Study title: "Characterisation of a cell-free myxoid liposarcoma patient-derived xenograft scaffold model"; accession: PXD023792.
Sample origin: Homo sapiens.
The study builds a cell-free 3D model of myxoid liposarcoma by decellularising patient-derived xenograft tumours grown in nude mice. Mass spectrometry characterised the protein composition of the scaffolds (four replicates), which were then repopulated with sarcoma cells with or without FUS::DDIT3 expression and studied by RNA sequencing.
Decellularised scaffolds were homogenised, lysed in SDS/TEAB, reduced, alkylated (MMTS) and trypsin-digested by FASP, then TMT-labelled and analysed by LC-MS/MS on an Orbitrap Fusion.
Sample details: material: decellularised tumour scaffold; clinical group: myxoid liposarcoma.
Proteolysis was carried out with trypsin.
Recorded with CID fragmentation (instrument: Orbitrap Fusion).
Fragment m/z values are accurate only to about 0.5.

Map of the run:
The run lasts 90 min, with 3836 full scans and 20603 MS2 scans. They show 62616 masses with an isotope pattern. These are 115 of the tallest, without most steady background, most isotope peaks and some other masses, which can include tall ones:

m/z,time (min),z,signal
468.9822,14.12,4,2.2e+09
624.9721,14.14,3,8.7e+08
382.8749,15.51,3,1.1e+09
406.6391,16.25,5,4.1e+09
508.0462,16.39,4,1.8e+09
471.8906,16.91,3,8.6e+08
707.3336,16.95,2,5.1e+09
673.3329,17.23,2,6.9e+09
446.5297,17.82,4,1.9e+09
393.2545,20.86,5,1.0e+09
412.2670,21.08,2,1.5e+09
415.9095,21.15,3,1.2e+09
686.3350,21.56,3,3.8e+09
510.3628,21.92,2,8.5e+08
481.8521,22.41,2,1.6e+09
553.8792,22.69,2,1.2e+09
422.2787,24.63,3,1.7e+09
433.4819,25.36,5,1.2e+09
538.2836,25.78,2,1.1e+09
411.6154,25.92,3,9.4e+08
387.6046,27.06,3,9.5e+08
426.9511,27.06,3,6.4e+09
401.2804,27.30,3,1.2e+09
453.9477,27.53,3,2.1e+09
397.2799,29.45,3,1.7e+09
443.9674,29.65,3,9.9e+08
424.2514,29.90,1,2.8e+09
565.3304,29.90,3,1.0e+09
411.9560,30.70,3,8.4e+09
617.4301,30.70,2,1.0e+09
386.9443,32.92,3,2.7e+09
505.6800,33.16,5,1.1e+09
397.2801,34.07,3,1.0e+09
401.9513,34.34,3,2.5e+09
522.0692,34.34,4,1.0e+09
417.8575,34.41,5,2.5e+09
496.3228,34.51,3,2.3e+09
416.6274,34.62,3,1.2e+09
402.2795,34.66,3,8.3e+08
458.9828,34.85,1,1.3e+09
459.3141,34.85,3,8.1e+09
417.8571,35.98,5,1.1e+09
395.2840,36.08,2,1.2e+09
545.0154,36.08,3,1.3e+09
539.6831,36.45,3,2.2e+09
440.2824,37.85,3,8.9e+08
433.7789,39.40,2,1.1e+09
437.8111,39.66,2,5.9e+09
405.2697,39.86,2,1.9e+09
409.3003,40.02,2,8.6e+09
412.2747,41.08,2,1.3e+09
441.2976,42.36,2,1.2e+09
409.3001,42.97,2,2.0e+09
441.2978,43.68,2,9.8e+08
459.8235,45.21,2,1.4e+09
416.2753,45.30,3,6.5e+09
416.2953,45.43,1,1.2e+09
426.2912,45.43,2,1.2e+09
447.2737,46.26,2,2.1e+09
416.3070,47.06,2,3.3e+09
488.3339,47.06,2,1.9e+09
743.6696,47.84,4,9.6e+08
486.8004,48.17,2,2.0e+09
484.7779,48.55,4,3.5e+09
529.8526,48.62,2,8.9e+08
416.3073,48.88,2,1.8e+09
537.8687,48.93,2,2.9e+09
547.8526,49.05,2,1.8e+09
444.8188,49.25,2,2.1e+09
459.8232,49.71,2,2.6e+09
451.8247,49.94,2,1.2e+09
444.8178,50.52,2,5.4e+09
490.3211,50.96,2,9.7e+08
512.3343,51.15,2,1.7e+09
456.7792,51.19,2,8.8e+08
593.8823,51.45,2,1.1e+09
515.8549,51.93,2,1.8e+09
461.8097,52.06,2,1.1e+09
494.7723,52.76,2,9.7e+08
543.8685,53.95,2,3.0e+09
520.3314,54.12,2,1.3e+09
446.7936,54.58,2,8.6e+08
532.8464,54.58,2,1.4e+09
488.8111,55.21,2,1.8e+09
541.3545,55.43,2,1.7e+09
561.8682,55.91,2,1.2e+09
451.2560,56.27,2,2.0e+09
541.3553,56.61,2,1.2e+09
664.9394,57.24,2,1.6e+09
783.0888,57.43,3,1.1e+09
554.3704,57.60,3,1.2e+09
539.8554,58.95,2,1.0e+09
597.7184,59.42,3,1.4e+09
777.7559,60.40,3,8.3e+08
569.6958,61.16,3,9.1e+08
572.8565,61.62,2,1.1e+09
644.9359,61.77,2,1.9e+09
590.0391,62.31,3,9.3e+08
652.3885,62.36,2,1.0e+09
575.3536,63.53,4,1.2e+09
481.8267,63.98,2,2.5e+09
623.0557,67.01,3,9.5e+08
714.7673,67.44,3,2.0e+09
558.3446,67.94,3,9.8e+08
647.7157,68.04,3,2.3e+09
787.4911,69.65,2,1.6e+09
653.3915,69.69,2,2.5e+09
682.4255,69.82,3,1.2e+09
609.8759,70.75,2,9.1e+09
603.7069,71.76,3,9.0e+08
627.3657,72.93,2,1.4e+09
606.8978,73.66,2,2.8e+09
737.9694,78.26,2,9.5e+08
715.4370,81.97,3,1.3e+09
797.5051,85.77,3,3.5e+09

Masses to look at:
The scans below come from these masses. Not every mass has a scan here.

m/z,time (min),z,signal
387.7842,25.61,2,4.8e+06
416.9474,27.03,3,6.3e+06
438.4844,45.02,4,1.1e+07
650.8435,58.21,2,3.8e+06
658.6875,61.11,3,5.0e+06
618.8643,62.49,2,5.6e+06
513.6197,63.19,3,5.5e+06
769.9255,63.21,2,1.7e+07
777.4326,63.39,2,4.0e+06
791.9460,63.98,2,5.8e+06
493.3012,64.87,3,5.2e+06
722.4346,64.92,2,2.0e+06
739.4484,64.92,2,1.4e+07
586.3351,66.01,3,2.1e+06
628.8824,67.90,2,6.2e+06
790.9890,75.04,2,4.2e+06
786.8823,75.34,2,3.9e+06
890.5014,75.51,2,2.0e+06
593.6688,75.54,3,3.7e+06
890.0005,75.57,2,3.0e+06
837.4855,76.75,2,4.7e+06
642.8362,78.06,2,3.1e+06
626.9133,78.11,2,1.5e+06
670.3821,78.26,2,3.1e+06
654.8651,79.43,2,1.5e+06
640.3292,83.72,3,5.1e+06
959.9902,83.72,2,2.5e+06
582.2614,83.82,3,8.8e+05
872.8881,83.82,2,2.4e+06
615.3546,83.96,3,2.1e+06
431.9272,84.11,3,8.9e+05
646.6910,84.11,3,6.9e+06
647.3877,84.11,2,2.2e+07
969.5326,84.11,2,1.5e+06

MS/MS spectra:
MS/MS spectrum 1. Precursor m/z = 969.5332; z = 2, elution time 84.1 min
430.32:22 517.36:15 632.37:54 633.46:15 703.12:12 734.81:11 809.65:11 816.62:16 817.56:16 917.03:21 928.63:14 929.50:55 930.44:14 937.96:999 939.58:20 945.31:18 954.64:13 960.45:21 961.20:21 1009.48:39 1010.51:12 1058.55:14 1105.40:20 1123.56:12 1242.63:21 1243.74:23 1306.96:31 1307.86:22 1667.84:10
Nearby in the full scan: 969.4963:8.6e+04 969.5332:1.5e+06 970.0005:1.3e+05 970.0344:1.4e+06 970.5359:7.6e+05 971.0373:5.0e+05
Top candidate: [+229.1629]-SLSDALISLQM[+15.9949]VYPR
ID confidence: confident
Peaks accounted for:
929.50 → b7
632.37 → b4
1009.48 → y8
1306.96 → y11
1307.86 → y11+i
430.32 → b2
960.45 → parent-18^2
1105.40 → y9-17
633.46 → b4+i
930.44 → b7+i
1010.51 → y8+i

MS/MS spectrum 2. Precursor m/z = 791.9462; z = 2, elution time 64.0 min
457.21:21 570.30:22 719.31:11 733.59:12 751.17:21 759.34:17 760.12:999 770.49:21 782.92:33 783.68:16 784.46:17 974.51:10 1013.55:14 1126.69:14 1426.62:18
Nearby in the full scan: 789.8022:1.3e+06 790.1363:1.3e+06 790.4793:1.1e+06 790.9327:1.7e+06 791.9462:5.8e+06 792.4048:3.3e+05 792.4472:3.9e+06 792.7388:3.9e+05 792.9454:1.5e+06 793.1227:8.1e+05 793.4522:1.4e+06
Top candidate: [+229.1629]-NILYLQM[+15.9949]SSLR
ID confidence: fairly confident
Peaks accounted for:
782.92 → parent-18^2
570.30 → b3
457.21 → b2
719.31 → y6-18
974.51 → b6

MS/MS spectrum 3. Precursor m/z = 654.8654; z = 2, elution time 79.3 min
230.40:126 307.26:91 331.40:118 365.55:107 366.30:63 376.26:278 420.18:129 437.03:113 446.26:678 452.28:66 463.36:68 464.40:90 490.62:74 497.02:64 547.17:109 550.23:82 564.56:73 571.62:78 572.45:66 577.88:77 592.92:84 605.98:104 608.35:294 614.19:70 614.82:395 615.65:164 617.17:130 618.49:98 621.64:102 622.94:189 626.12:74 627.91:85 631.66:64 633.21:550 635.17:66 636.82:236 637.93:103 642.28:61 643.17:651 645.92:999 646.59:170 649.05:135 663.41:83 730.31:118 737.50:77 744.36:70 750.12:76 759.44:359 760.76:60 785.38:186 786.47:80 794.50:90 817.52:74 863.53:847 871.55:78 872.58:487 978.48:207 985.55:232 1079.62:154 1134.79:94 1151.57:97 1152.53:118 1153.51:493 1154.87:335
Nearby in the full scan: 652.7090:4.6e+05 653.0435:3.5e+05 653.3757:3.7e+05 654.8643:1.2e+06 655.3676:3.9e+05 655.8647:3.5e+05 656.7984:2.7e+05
Top candidate: [+229.1629]-TDTVLILC[+45.9877]R
ID confidence: confident
Peaks accounted for:
645.92 → parent-18^2
863.53 → y7
446.26 → b2
872.58 → b6
759.44 → b5
985.55 → b7
978.48 → y8
420.18 → y3-17
547.17 → b3
663.41 → y5
550.23 → y4
744.36 → y6-18

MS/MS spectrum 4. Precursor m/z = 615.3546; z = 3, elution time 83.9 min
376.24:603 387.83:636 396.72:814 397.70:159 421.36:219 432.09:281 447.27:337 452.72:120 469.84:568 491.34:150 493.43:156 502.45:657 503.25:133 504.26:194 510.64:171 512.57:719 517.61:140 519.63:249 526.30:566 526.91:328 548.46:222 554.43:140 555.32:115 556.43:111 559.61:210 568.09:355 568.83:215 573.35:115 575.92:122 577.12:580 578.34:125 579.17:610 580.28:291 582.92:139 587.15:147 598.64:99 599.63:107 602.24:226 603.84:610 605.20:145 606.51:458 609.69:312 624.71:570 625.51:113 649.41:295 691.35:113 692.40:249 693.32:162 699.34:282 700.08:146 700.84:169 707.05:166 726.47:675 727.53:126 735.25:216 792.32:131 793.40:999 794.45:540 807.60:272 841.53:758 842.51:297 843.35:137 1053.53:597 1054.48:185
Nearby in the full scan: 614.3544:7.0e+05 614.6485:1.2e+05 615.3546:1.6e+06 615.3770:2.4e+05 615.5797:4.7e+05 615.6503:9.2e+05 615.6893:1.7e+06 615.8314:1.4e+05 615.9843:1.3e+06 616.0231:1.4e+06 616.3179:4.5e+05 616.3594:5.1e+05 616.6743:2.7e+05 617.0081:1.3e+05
Top candidate: unassigned

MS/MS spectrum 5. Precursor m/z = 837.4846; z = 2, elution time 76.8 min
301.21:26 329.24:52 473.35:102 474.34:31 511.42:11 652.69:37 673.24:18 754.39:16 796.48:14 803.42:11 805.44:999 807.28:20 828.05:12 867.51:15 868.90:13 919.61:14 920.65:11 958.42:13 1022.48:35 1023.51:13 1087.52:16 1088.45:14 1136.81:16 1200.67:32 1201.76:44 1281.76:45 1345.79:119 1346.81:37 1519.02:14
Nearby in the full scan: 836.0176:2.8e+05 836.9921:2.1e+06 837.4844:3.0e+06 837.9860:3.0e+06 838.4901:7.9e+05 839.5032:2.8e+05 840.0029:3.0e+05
Top candidate: [+229.1629]-VPIIPM[+15.9949]FTQNIR
ID confidence: tentative
Peaks accounted for:
1345.79 → y11
329.24 → b1
652.69 → b4
1346.81 → y11+i
1022.48 → y8
301.21 → a1
1023.51 → y8+i
511.42 → a3

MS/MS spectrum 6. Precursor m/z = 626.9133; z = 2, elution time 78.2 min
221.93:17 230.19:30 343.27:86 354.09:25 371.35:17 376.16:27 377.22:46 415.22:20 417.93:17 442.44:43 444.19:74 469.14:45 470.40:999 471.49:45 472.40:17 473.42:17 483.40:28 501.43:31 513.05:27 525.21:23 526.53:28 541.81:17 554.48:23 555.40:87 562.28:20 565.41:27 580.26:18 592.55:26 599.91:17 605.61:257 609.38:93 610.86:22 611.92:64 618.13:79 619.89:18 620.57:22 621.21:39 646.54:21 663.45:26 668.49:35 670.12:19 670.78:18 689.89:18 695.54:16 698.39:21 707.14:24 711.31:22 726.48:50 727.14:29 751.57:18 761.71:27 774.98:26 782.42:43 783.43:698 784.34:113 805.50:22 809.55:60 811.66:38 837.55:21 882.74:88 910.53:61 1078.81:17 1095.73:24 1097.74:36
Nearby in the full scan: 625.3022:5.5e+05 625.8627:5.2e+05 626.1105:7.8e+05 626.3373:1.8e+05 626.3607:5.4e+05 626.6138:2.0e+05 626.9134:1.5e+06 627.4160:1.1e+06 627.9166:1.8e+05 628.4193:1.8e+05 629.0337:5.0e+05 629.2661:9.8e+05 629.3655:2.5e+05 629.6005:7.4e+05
Top candidate: [+229.1629]-IVLLDVPVR
ID confidence: confident
Peaks accounted for:
470.40 → y4
783.43 → b5
784.34 → b5+i
882.74 → b6
555.40 → b3
343.27 → b1
910.53 → y8
471.49 → y4+i
442.44 → b2
811.66 → y7
668.49 → b4
698.39 → y6

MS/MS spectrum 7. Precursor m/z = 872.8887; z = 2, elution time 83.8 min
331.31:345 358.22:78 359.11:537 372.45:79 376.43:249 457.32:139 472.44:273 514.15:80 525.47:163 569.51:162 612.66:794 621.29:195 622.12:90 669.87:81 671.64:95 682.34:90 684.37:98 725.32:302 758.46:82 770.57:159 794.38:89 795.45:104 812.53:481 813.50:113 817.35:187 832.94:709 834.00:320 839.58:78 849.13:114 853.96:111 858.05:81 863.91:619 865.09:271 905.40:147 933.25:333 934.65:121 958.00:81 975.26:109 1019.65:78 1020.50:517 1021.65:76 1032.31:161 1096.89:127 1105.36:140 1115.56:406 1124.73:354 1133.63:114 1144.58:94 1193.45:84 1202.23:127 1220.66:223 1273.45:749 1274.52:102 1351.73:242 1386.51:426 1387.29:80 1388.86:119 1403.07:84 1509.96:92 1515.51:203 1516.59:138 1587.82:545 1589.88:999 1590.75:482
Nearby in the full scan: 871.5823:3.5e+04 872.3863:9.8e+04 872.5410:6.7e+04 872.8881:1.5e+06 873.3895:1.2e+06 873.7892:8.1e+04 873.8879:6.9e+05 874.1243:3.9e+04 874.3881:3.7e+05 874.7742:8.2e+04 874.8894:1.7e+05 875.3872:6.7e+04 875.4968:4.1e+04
Top candidate: [+229.1629]-EIC[+45.9877]C[+45.9877]YSISC[+45.9877]K[+229.1629]
ID confidence: confident
Peaks accounted for:
612.66 → y3
1273.45 → y8
863.91 → parent-18^2
359.11 → b1
1020.50 → b6
812.53 → y5
1386.51 → y9
1115.56 → b7-18
1124.73 → y7
331.31 → a1
933.25 → b5
725.32 → y4
472.44 → b2
376.43 → y1
1351.73 → b9-18
1220.66 → b8
621.29 → b3
525.47 → y2
770.57 → b4
1133.63 → b7
813.50 → y5+i
795.45 → y5-17
1274.52 → y8+i
622.12 → b3+i
358.22 → y1-18
1021.65 → b6+i

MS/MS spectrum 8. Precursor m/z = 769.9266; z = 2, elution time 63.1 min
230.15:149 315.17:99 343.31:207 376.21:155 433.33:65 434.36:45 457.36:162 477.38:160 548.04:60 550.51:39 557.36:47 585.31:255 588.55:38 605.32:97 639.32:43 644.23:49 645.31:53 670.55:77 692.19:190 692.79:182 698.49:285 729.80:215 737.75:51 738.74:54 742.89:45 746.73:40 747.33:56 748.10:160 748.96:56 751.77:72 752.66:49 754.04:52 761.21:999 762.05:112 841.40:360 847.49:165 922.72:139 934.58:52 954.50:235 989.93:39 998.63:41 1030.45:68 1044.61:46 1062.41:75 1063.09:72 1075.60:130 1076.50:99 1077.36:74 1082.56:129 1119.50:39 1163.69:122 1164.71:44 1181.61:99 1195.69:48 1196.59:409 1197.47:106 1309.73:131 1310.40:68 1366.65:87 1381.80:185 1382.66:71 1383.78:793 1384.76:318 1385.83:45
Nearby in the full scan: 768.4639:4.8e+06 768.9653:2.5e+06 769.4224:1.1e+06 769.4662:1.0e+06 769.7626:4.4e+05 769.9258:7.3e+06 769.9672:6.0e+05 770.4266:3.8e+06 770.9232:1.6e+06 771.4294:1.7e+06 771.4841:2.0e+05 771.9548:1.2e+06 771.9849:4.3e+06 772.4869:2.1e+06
Top candidate: [+229.1629]-INQLC[+45.9877]SQTK[+229.1629]
ID confidence: confident
Peaks accounted for:
761.21 → parent-18^2
1196.59 → y8
841.40 → y5
698.49 → b4
585.31 → b3
954.50 → y6
343.31 → b1
847.49 → b5
457.36 → b2
477.38 → y2
376.21 → y1
1082.56 → y7
1163.69 → b8
1197.47 → y8+i
315.17 → a1
605.32 → y3
670.55 → a4
1062.41 → b7
934.58 → b6
557.36 → a3
1044.61 → b7-18
1164.71 → b8+i

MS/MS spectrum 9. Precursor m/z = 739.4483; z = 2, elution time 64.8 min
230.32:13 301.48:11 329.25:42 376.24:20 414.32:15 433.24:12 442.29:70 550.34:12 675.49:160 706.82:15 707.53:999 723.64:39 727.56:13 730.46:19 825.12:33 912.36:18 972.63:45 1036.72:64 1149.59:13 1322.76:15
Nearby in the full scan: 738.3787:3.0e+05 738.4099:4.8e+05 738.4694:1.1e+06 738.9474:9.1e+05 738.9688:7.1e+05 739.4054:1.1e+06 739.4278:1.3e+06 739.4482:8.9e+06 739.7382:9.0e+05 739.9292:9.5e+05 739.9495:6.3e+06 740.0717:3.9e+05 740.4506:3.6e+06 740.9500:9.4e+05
Top candidate: [+229.1629]-VIPVM[+15.9949]LM[+15.9949]GK[+229.1629]
ID confidence: fairly confident
Peaks accounted for:
675.49 → y4-18
442.29 → b2
1036.72 → y7
329.25 → b1
376.24 → y1
414.32 → a2
1149.59 → y8
433.24 → y2

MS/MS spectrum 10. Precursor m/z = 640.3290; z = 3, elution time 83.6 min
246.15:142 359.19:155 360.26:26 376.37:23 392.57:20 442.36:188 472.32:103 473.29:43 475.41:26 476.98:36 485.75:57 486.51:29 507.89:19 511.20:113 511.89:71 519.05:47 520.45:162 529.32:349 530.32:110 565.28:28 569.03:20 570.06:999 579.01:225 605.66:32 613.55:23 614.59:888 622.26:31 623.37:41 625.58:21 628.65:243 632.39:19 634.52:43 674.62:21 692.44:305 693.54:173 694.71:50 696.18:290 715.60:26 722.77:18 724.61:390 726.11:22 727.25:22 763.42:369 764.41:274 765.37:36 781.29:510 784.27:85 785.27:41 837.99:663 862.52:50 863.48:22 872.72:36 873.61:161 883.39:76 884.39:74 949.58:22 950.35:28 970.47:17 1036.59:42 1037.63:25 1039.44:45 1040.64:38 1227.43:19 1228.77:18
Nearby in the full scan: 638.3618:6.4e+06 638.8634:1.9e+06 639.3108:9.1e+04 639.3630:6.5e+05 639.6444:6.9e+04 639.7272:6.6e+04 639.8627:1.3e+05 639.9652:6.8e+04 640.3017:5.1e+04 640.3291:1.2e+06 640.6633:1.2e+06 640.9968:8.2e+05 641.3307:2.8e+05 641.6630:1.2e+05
Top candidate: [+229.1629]-GYGC[+45.9877]AGVSSVAYGLLAR
ID confidence: confident
Peaks accounted for:
570.06 → b10-18^2
614.59 → b11^2
781.29 → b14^2
724.61 → b13^2
763.42 → y7
529.32 → y5
692.44 → y6
696.18 → b12^2
579.01 → b10^2
442.36 → b7^2
693.54 → y6+i
520.45 → b9-18^2
359.19 → y3
246.15 → y2
530.32 → y5+i
472.32 → y4
784.27 → b6
883.39 → b7
485.75 → b8^2
862.52 → y8
1039.44 → b9-18
473.29 → y4+i
1036.59 → y10
785.27 → b6+i
623.37 → y13-18^2
475.41 → y9^2
360.26 → y3+i
1037.63 → y10+i
949.58 → y9
863.48 → y8+i
970.47 → b8

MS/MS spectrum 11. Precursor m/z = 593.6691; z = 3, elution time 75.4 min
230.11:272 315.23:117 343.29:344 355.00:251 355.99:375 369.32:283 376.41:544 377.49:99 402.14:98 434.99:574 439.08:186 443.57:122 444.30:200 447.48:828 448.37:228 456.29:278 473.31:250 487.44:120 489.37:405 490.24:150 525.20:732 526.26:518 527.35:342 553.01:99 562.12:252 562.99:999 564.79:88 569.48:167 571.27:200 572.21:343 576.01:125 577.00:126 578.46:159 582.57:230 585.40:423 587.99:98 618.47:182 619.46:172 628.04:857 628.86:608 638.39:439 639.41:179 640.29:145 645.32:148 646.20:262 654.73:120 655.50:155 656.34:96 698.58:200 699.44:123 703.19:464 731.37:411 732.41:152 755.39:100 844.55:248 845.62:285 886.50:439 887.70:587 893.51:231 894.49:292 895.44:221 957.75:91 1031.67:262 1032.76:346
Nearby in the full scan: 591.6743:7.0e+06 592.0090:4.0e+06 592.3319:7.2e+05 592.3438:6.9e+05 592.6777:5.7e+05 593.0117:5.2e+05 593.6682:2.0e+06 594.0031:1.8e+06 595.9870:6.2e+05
Top candidate: [+229.1629]-NQLTSLPSAIC[+45.9877]K[+229.1629]
ID confidence: confident
Peaks accounted for:
628.04 → b10^2
447.48 → y6^2
525.20 → y2
434.99 → b6-18^2
376.41 → y1
886.50 → b6
638.39 → y3
585.40 → b3
893.51 → y6
571.27 → b9^2
639.41 → y3+i
654.73 → y10^2
377.49 → y1+i
587.99 → parent-18^3

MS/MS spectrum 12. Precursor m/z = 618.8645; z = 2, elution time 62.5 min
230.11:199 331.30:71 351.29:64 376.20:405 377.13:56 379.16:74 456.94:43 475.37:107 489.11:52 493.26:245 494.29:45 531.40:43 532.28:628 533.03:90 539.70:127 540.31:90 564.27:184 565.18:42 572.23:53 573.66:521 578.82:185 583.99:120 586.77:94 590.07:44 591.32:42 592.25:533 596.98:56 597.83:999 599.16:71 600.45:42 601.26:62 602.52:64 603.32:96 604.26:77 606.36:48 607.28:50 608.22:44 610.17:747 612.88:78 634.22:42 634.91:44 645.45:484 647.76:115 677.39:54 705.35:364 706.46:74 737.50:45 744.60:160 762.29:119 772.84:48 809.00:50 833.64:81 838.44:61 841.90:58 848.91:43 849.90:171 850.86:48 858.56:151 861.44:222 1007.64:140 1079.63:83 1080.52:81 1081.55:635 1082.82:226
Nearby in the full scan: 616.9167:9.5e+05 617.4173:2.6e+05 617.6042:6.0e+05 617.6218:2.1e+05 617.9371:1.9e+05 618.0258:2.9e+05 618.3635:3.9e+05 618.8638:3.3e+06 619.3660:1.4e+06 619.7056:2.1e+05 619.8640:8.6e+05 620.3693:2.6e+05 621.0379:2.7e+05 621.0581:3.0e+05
Top candidate: [+229.1629]-C[+45.9877]NVIGVK[+229.1629]
ID confidence: confident
Peaks accounted for:
610.17 → parent-18^2
532.28 → y3
592.25 → b3
645.45 → y4
376.20 → y1
705.35 → b4
493.26 → b2
861.44 → b6
564.27 → a3
744.60 → y5
858.56 → y6
762.29 → b5
475.37 → y2
379.16 → b1
706.46 → b4+i
351.29 → a1
377.13 → y1+i
677.39 → a4
494.29 → b2+i

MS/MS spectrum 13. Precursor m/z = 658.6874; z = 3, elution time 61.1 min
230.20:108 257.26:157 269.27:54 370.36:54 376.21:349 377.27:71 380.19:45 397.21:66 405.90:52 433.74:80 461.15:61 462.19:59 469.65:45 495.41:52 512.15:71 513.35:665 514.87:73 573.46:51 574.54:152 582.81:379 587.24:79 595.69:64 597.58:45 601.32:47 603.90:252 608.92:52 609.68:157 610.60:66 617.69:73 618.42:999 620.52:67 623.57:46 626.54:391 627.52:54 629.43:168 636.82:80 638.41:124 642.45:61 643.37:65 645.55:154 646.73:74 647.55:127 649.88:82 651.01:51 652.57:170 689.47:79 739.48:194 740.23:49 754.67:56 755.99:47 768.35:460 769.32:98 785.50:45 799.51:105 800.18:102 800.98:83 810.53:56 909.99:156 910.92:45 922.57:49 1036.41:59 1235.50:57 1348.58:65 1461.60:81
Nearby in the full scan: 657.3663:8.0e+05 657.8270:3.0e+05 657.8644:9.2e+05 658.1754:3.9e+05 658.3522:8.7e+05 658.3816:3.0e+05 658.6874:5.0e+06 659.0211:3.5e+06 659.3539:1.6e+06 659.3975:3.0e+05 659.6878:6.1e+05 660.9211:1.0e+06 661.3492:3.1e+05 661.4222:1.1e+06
Top candidate: [+229.1629]-FC[+45.9877]AGNPGNQALLHK[+229.1629]
ID confidence: confident
Peaks accounted for:
618.42 → b10^2
513.35 → y2
768.35 → b5
626.54 → y3
582.81 → b9^2
376.21 → y1
603.90 → y9^2
739.48 → y4
257.26 → y2^2
799.51 → y13^2
800.18 → b13^2
769.32 → b5+i
1461.60 → b12
689.47 → y11^2
377.27 → b1
1348.58 → b11
1036.41 → b8
1235.50 → b10
810.53 → y5
370.36 → y4^2
627.52 → y3+i
495.41 → y2-18
405.90 → y5^2

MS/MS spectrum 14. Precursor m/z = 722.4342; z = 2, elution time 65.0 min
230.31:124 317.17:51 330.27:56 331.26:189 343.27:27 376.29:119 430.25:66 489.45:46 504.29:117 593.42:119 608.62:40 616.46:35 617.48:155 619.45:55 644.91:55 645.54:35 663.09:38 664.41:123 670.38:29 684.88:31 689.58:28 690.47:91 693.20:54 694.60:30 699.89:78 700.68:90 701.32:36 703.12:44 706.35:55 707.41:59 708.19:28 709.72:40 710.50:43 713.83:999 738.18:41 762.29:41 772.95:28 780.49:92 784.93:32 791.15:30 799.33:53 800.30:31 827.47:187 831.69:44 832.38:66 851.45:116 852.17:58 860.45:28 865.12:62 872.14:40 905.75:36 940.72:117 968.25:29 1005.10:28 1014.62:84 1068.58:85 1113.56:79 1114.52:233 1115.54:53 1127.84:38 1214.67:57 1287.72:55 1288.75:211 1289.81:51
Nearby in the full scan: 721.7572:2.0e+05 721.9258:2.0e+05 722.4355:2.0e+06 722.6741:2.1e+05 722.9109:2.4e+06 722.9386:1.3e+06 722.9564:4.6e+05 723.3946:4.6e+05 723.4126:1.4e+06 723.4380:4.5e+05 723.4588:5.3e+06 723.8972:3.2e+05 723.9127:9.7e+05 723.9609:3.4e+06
Top candidate: [+229.1629]-SLYAYIQK[+229.1629]
ID confidence: confident
Peaks accounted for:
713.83 → parent-18^2
827.47 → b5
617.48 → y3
664.41 → b4
376.29 → y1
593.42 → b3
940.72 → b6
504.29 → y2
851.45 → y5
780.49 → y4
1068.58 → b7
1014.62 → y6
430.25 → b2
317.17 → b1

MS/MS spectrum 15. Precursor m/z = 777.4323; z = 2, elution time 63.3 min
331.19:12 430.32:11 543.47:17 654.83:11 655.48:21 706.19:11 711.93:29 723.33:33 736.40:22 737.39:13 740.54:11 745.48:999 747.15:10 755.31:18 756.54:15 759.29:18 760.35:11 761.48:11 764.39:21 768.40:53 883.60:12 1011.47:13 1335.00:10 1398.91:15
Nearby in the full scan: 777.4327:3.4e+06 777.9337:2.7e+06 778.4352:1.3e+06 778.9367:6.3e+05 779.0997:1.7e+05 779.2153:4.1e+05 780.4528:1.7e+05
Top candidate: [+229.1629]-TVIQSLTM[+15.9949]YPR
ID confidence: fairly confident
Peaks accounted for:
768.40 → parent-18^2

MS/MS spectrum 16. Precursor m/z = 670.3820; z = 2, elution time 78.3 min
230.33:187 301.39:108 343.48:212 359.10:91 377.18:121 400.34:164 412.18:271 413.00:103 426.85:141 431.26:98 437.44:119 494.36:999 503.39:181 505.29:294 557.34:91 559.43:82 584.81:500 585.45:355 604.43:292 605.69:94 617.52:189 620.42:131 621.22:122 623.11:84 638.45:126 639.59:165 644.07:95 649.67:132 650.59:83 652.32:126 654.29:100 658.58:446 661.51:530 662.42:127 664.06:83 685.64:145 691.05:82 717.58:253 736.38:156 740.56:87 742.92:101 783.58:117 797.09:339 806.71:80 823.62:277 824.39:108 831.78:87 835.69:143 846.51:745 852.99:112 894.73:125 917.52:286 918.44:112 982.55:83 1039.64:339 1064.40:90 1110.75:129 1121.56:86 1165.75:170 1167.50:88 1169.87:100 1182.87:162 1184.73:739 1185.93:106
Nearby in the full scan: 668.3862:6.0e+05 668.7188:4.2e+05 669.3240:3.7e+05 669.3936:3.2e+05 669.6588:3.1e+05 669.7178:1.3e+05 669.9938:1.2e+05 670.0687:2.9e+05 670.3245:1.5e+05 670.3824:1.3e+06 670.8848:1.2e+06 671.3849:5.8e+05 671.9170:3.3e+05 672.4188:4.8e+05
Top candidate: [+229.1629]-AGFVIEAFTR
ID confidence: confident
Peaks accounted for:
494.36 → y4
846.51 → b6
661.51 → parent-18^2
1039.64 → y9
505.29 → b3
604.43 → b4
917.52 → b7
717.58 → b5
1165.75 → b9
736.38 → y6
918.44 → b7+i
301.39 → b1
982.55 → y8

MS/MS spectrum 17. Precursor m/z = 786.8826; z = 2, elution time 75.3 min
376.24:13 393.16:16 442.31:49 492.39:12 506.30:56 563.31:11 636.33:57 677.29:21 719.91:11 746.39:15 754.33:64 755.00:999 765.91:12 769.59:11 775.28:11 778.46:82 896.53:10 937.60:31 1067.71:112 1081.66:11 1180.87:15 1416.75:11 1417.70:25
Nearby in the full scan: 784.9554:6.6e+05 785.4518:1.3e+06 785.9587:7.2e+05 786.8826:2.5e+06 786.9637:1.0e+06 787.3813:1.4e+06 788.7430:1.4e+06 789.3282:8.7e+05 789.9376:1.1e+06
Top candidate: [+229.1629]-AC[+45.9877]GLNFADLM[+15.9949]AR
ID confidence: fairly confident
Peaks accounted for:
1067.71 → b8
506.30 → y4

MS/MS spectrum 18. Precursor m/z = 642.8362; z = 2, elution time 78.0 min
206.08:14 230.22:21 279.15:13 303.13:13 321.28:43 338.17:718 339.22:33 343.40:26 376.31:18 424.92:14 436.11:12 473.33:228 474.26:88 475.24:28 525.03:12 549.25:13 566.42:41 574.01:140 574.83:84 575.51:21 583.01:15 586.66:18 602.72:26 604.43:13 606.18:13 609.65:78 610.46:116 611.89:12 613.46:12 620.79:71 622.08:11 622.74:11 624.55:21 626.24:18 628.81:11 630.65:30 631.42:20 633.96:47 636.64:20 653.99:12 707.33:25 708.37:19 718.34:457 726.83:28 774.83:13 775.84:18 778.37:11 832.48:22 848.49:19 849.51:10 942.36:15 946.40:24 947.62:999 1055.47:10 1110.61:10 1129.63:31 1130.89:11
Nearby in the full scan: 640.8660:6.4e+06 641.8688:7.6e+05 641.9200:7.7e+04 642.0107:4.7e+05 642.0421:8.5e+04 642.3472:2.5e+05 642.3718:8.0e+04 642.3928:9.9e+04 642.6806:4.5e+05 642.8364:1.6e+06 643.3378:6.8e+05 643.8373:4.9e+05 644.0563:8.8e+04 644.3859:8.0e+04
Top candidate: [+229.1629]-LGC[+45.9877]GLLDYR
ID confidence: confident
Peaks accounted for:
947.62 → b7
338.17 → y2
633.96 → parent-18^2
321.28 → y2-17
566.42 → y4
343.40 → b1
832.48 → b6

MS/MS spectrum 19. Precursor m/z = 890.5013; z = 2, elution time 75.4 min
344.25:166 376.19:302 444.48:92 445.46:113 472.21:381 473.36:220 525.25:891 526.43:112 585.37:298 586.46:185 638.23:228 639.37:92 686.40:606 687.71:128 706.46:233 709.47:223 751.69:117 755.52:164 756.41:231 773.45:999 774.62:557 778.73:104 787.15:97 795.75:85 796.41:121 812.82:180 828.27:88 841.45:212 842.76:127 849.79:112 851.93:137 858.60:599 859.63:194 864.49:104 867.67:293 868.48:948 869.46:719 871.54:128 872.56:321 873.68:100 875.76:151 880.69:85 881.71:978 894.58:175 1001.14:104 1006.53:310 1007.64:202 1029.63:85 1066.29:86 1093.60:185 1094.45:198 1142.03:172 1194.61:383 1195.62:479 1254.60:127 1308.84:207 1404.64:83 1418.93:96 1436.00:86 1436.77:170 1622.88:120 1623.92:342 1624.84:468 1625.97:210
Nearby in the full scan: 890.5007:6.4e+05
Top candidate: [+229.1629]-NQLTSLPSAIC[+45.9877]K[+229.1629] selected as M+1
ID confidence: confident
Peaks accounted for:
773.45 → b5
868.48 → b6-18
525.25 → y2
686.40 → b4
774.62 → b5+i
1194.61 → y9
472.21 → b2
1006.53 → y7
376.19 → y1
585.37 → b3
756.41 → b5-17
638.23 → y3
709.47 → y4
1007.64 → y7+i
1093.60 → y8
344.25 → b1
755.52 → b5-18
1254.60 → b10
796.41 → y5
526.43 → y2+i
639.37 → y3+i

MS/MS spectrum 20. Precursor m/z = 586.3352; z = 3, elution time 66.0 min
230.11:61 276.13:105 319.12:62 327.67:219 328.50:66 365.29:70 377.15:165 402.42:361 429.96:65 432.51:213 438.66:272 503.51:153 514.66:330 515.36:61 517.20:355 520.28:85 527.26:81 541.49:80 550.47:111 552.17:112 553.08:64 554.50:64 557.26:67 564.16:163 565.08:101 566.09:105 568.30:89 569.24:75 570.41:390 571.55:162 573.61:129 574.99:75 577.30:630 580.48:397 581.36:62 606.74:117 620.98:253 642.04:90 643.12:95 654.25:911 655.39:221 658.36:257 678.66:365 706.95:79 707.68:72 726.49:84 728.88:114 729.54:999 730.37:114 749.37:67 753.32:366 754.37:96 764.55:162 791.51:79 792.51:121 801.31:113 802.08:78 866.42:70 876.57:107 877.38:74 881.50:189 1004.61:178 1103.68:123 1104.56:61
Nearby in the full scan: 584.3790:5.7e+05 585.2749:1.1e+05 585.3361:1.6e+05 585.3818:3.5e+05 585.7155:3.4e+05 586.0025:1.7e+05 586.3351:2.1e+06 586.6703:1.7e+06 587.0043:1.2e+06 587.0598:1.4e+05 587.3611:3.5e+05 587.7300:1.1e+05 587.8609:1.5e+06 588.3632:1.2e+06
Top candidate: [+229.1629]-ITTLAFQVHDGLGR
ID confidence: confident
Peaks accounted for:
729.54 → b5
654.25 → y6
580.48 → parent-18^3
753.32 → y7
678.66 → b10^2
402.42 → y4
517.20 → y5
514.66 → y9^2
658.36 → b4
620.98 → b9^2
655.39 → y6+i
327.67 → y6^2
881.50 → y8
1004.61 → b7
377.15 → y7^2
1103.68 → b8
606.74 → y11^2
730.37 → b5+i
550.47 → y10^2
876.57 → b6
754.37 → y7+i
527.26 → b3-18
541.49 → y10-18^2
706.95 → b11^2
877.38 → b6+i
1104.56 → b8+i

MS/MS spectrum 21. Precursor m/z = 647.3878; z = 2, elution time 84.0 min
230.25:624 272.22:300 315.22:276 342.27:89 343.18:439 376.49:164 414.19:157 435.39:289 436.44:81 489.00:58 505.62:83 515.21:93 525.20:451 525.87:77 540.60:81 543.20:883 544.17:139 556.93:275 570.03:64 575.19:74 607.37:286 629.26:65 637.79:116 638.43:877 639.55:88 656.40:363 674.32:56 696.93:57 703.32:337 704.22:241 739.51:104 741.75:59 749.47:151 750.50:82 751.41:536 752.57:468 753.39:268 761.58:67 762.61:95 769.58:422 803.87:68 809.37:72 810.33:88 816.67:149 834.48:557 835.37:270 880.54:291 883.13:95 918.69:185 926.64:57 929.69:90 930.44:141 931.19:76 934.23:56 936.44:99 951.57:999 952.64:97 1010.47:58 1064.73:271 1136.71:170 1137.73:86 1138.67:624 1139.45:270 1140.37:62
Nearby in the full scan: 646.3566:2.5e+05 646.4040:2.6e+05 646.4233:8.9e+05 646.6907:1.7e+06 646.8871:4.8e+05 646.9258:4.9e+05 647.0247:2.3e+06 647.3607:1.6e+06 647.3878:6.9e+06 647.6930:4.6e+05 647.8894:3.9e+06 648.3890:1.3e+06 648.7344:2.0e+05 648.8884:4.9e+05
Top candidate: [+229.1629]-IAELLC[+45.9877]K[+229.1629]
ID confidence: fairly confident
Peaks accounted for:
951.57 → y6
543.20 → b3
751.41 → y4
525.20 → y2
343.18 → b1
769.58 → b5
656.40 → b4
880.54 → y5
315.22 → a1
918.69 → b6
376.49 → y1 or y4^2
414.19 → b2
544.17 → b3+i
952.64 → y6+i
515.21 → a3

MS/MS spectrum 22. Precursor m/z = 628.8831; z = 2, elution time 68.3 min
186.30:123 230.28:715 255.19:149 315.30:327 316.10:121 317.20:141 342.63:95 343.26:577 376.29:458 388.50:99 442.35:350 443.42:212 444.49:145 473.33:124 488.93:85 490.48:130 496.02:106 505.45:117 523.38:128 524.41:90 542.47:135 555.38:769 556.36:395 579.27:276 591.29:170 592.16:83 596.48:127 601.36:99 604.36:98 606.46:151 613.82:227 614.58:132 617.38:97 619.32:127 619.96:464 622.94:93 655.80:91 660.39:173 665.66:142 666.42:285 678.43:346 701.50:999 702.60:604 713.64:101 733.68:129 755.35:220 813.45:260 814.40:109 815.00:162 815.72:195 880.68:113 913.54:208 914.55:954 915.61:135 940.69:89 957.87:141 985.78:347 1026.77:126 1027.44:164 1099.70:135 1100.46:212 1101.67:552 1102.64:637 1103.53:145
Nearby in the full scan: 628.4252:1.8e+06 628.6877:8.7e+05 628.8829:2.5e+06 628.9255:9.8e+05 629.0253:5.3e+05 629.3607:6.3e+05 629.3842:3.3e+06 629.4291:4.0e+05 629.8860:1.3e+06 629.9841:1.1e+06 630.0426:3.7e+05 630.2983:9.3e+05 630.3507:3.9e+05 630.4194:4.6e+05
Top candidate: [+229.1629]-ITFSPPLPR
ID confidence: confident
Peaks accounted for:
914.55 → y8
343.26 → b1
619.96 → parent-18^2
678.43 → b4
315.30 → a1
666.42 → y6
579.27 → y5
813.45 → y7
660.39 → b4-18
591.29 → b3
255.19 → y2-17
915.61 → y8+i
814.40 → y7+i
592.16 → b3+i

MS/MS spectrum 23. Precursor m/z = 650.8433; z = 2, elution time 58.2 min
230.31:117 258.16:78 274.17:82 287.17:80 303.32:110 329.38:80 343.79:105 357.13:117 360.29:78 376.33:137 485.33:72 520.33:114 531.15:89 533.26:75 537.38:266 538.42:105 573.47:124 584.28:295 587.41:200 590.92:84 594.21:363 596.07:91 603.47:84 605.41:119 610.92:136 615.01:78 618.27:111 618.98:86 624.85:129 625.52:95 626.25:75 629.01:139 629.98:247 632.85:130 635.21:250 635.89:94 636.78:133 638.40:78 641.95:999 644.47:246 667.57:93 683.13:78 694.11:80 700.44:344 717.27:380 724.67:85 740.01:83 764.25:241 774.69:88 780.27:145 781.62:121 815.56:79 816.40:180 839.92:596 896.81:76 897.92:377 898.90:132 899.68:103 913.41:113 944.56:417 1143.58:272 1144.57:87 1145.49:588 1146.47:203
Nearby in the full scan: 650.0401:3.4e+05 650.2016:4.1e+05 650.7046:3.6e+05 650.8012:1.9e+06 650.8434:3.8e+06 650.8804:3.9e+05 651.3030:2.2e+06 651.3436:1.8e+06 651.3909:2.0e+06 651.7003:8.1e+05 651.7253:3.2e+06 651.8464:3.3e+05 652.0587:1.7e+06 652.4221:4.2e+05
Top candidate: [+229.1629]-GTC[+45.9877]PFGSK[+229.1629]
ID confidence: confident
Peaks accounted for:
641.95 → parent-18^2
537.38 → b3
376.33 → y1
520.33 → y3
913.41 → y6
538.42 → b3+i
667.57 → y4
287.17 → b1
360.29 → a2

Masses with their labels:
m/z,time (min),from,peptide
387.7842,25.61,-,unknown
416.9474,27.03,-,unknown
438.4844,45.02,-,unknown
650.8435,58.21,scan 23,[+229.1629]-GTC[+45.9877]PFGSK[+229.1629]
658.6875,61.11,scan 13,[+229.1629]-FC[+45.9877]AGNPGNQALLHK[+229.1629]
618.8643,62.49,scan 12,[+229.1629]-C[+45.9877]NVIGVK[+229.1629]
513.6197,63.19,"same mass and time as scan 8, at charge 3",[+229.1629]-INQLC[+45.9877]SQTK[+229.1629]
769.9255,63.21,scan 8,[+229.1629]-INQLC[+45.9877]SQTK[+229.1629]
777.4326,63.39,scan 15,[+229.1629]-TVIQSLTM[+15.9949]YPR
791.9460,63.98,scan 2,[+229.1629]-NILYLQM[+15.9949]SSLR
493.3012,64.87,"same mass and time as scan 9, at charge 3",[+229.1629]-VIPVM[+15.9949]LM[+15.9949]GK[+229.1629]
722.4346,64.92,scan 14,[+229.1629]-SLYAYIQK[+229.1629]
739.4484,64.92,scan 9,[+229.1629]-VIPVM[+15.9949]LM[+15.9949]GK[+229.1629]
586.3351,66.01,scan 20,[+229.1629]-ITTLAFQVHDGLGR
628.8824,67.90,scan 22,[+229.1629]-ITFSPPLPR
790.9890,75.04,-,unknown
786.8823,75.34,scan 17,[+229.1629]-AC[+45.9877]GLNFADLM[+15.9949]AR
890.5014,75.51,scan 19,[+229.1629]-NQLTSLPSAIC[+45.9877]K[+229.1629] selected as M+1
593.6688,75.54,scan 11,[+229.1629]-NQLTSLPSAIC[+45.9877]K[+229.1629]
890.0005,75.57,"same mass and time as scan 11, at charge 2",[+229.1629]-NQLTSLPSAIC[+45.9877]K[+229.1629]
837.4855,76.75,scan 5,[+229.1629]-VPIIPM[+15.9949]FTQNIR (uncertain)
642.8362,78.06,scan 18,[+229.1629]-LGC[+45.9877]GLLDYR
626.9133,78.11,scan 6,[+229.1629]-IVLLDVPVR
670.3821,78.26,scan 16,[+229.1629]-AGFVIEAFTR
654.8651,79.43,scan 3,[+229.1629]-TDTVLILC[+45.9877]R
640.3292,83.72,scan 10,[+229.1629]-GYGC[+45.9877]AGVSSVAYGLLAR
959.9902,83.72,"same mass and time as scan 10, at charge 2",[+229.1629]-GYGC[+45.9877]AGVSSVAYGLLAR
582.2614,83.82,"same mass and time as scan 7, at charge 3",[+229.1629]-EIC[+45.9877]C[+45.9877]YSISC[+45.9877]K[+229.1629]
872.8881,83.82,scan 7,[+229.1629]-EIC[+45.9877]C[+45.9877]YSISC[+45.9877]K[+229.1629]
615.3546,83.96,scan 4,unknown
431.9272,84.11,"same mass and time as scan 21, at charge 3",[+229.1629]-IAELLC[+45.9877]K[+229.1629]
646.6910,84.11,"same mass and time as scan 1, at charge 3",[+229.1629]-SLSDALISLQM[+15.9949]VYPR
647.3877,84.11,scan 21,[+229.1629]-IAELLC[+45.9877]K[+229.1629]
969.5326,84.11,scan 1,[+229.1629]-SLSDALISLQM[+15.9949]VYPR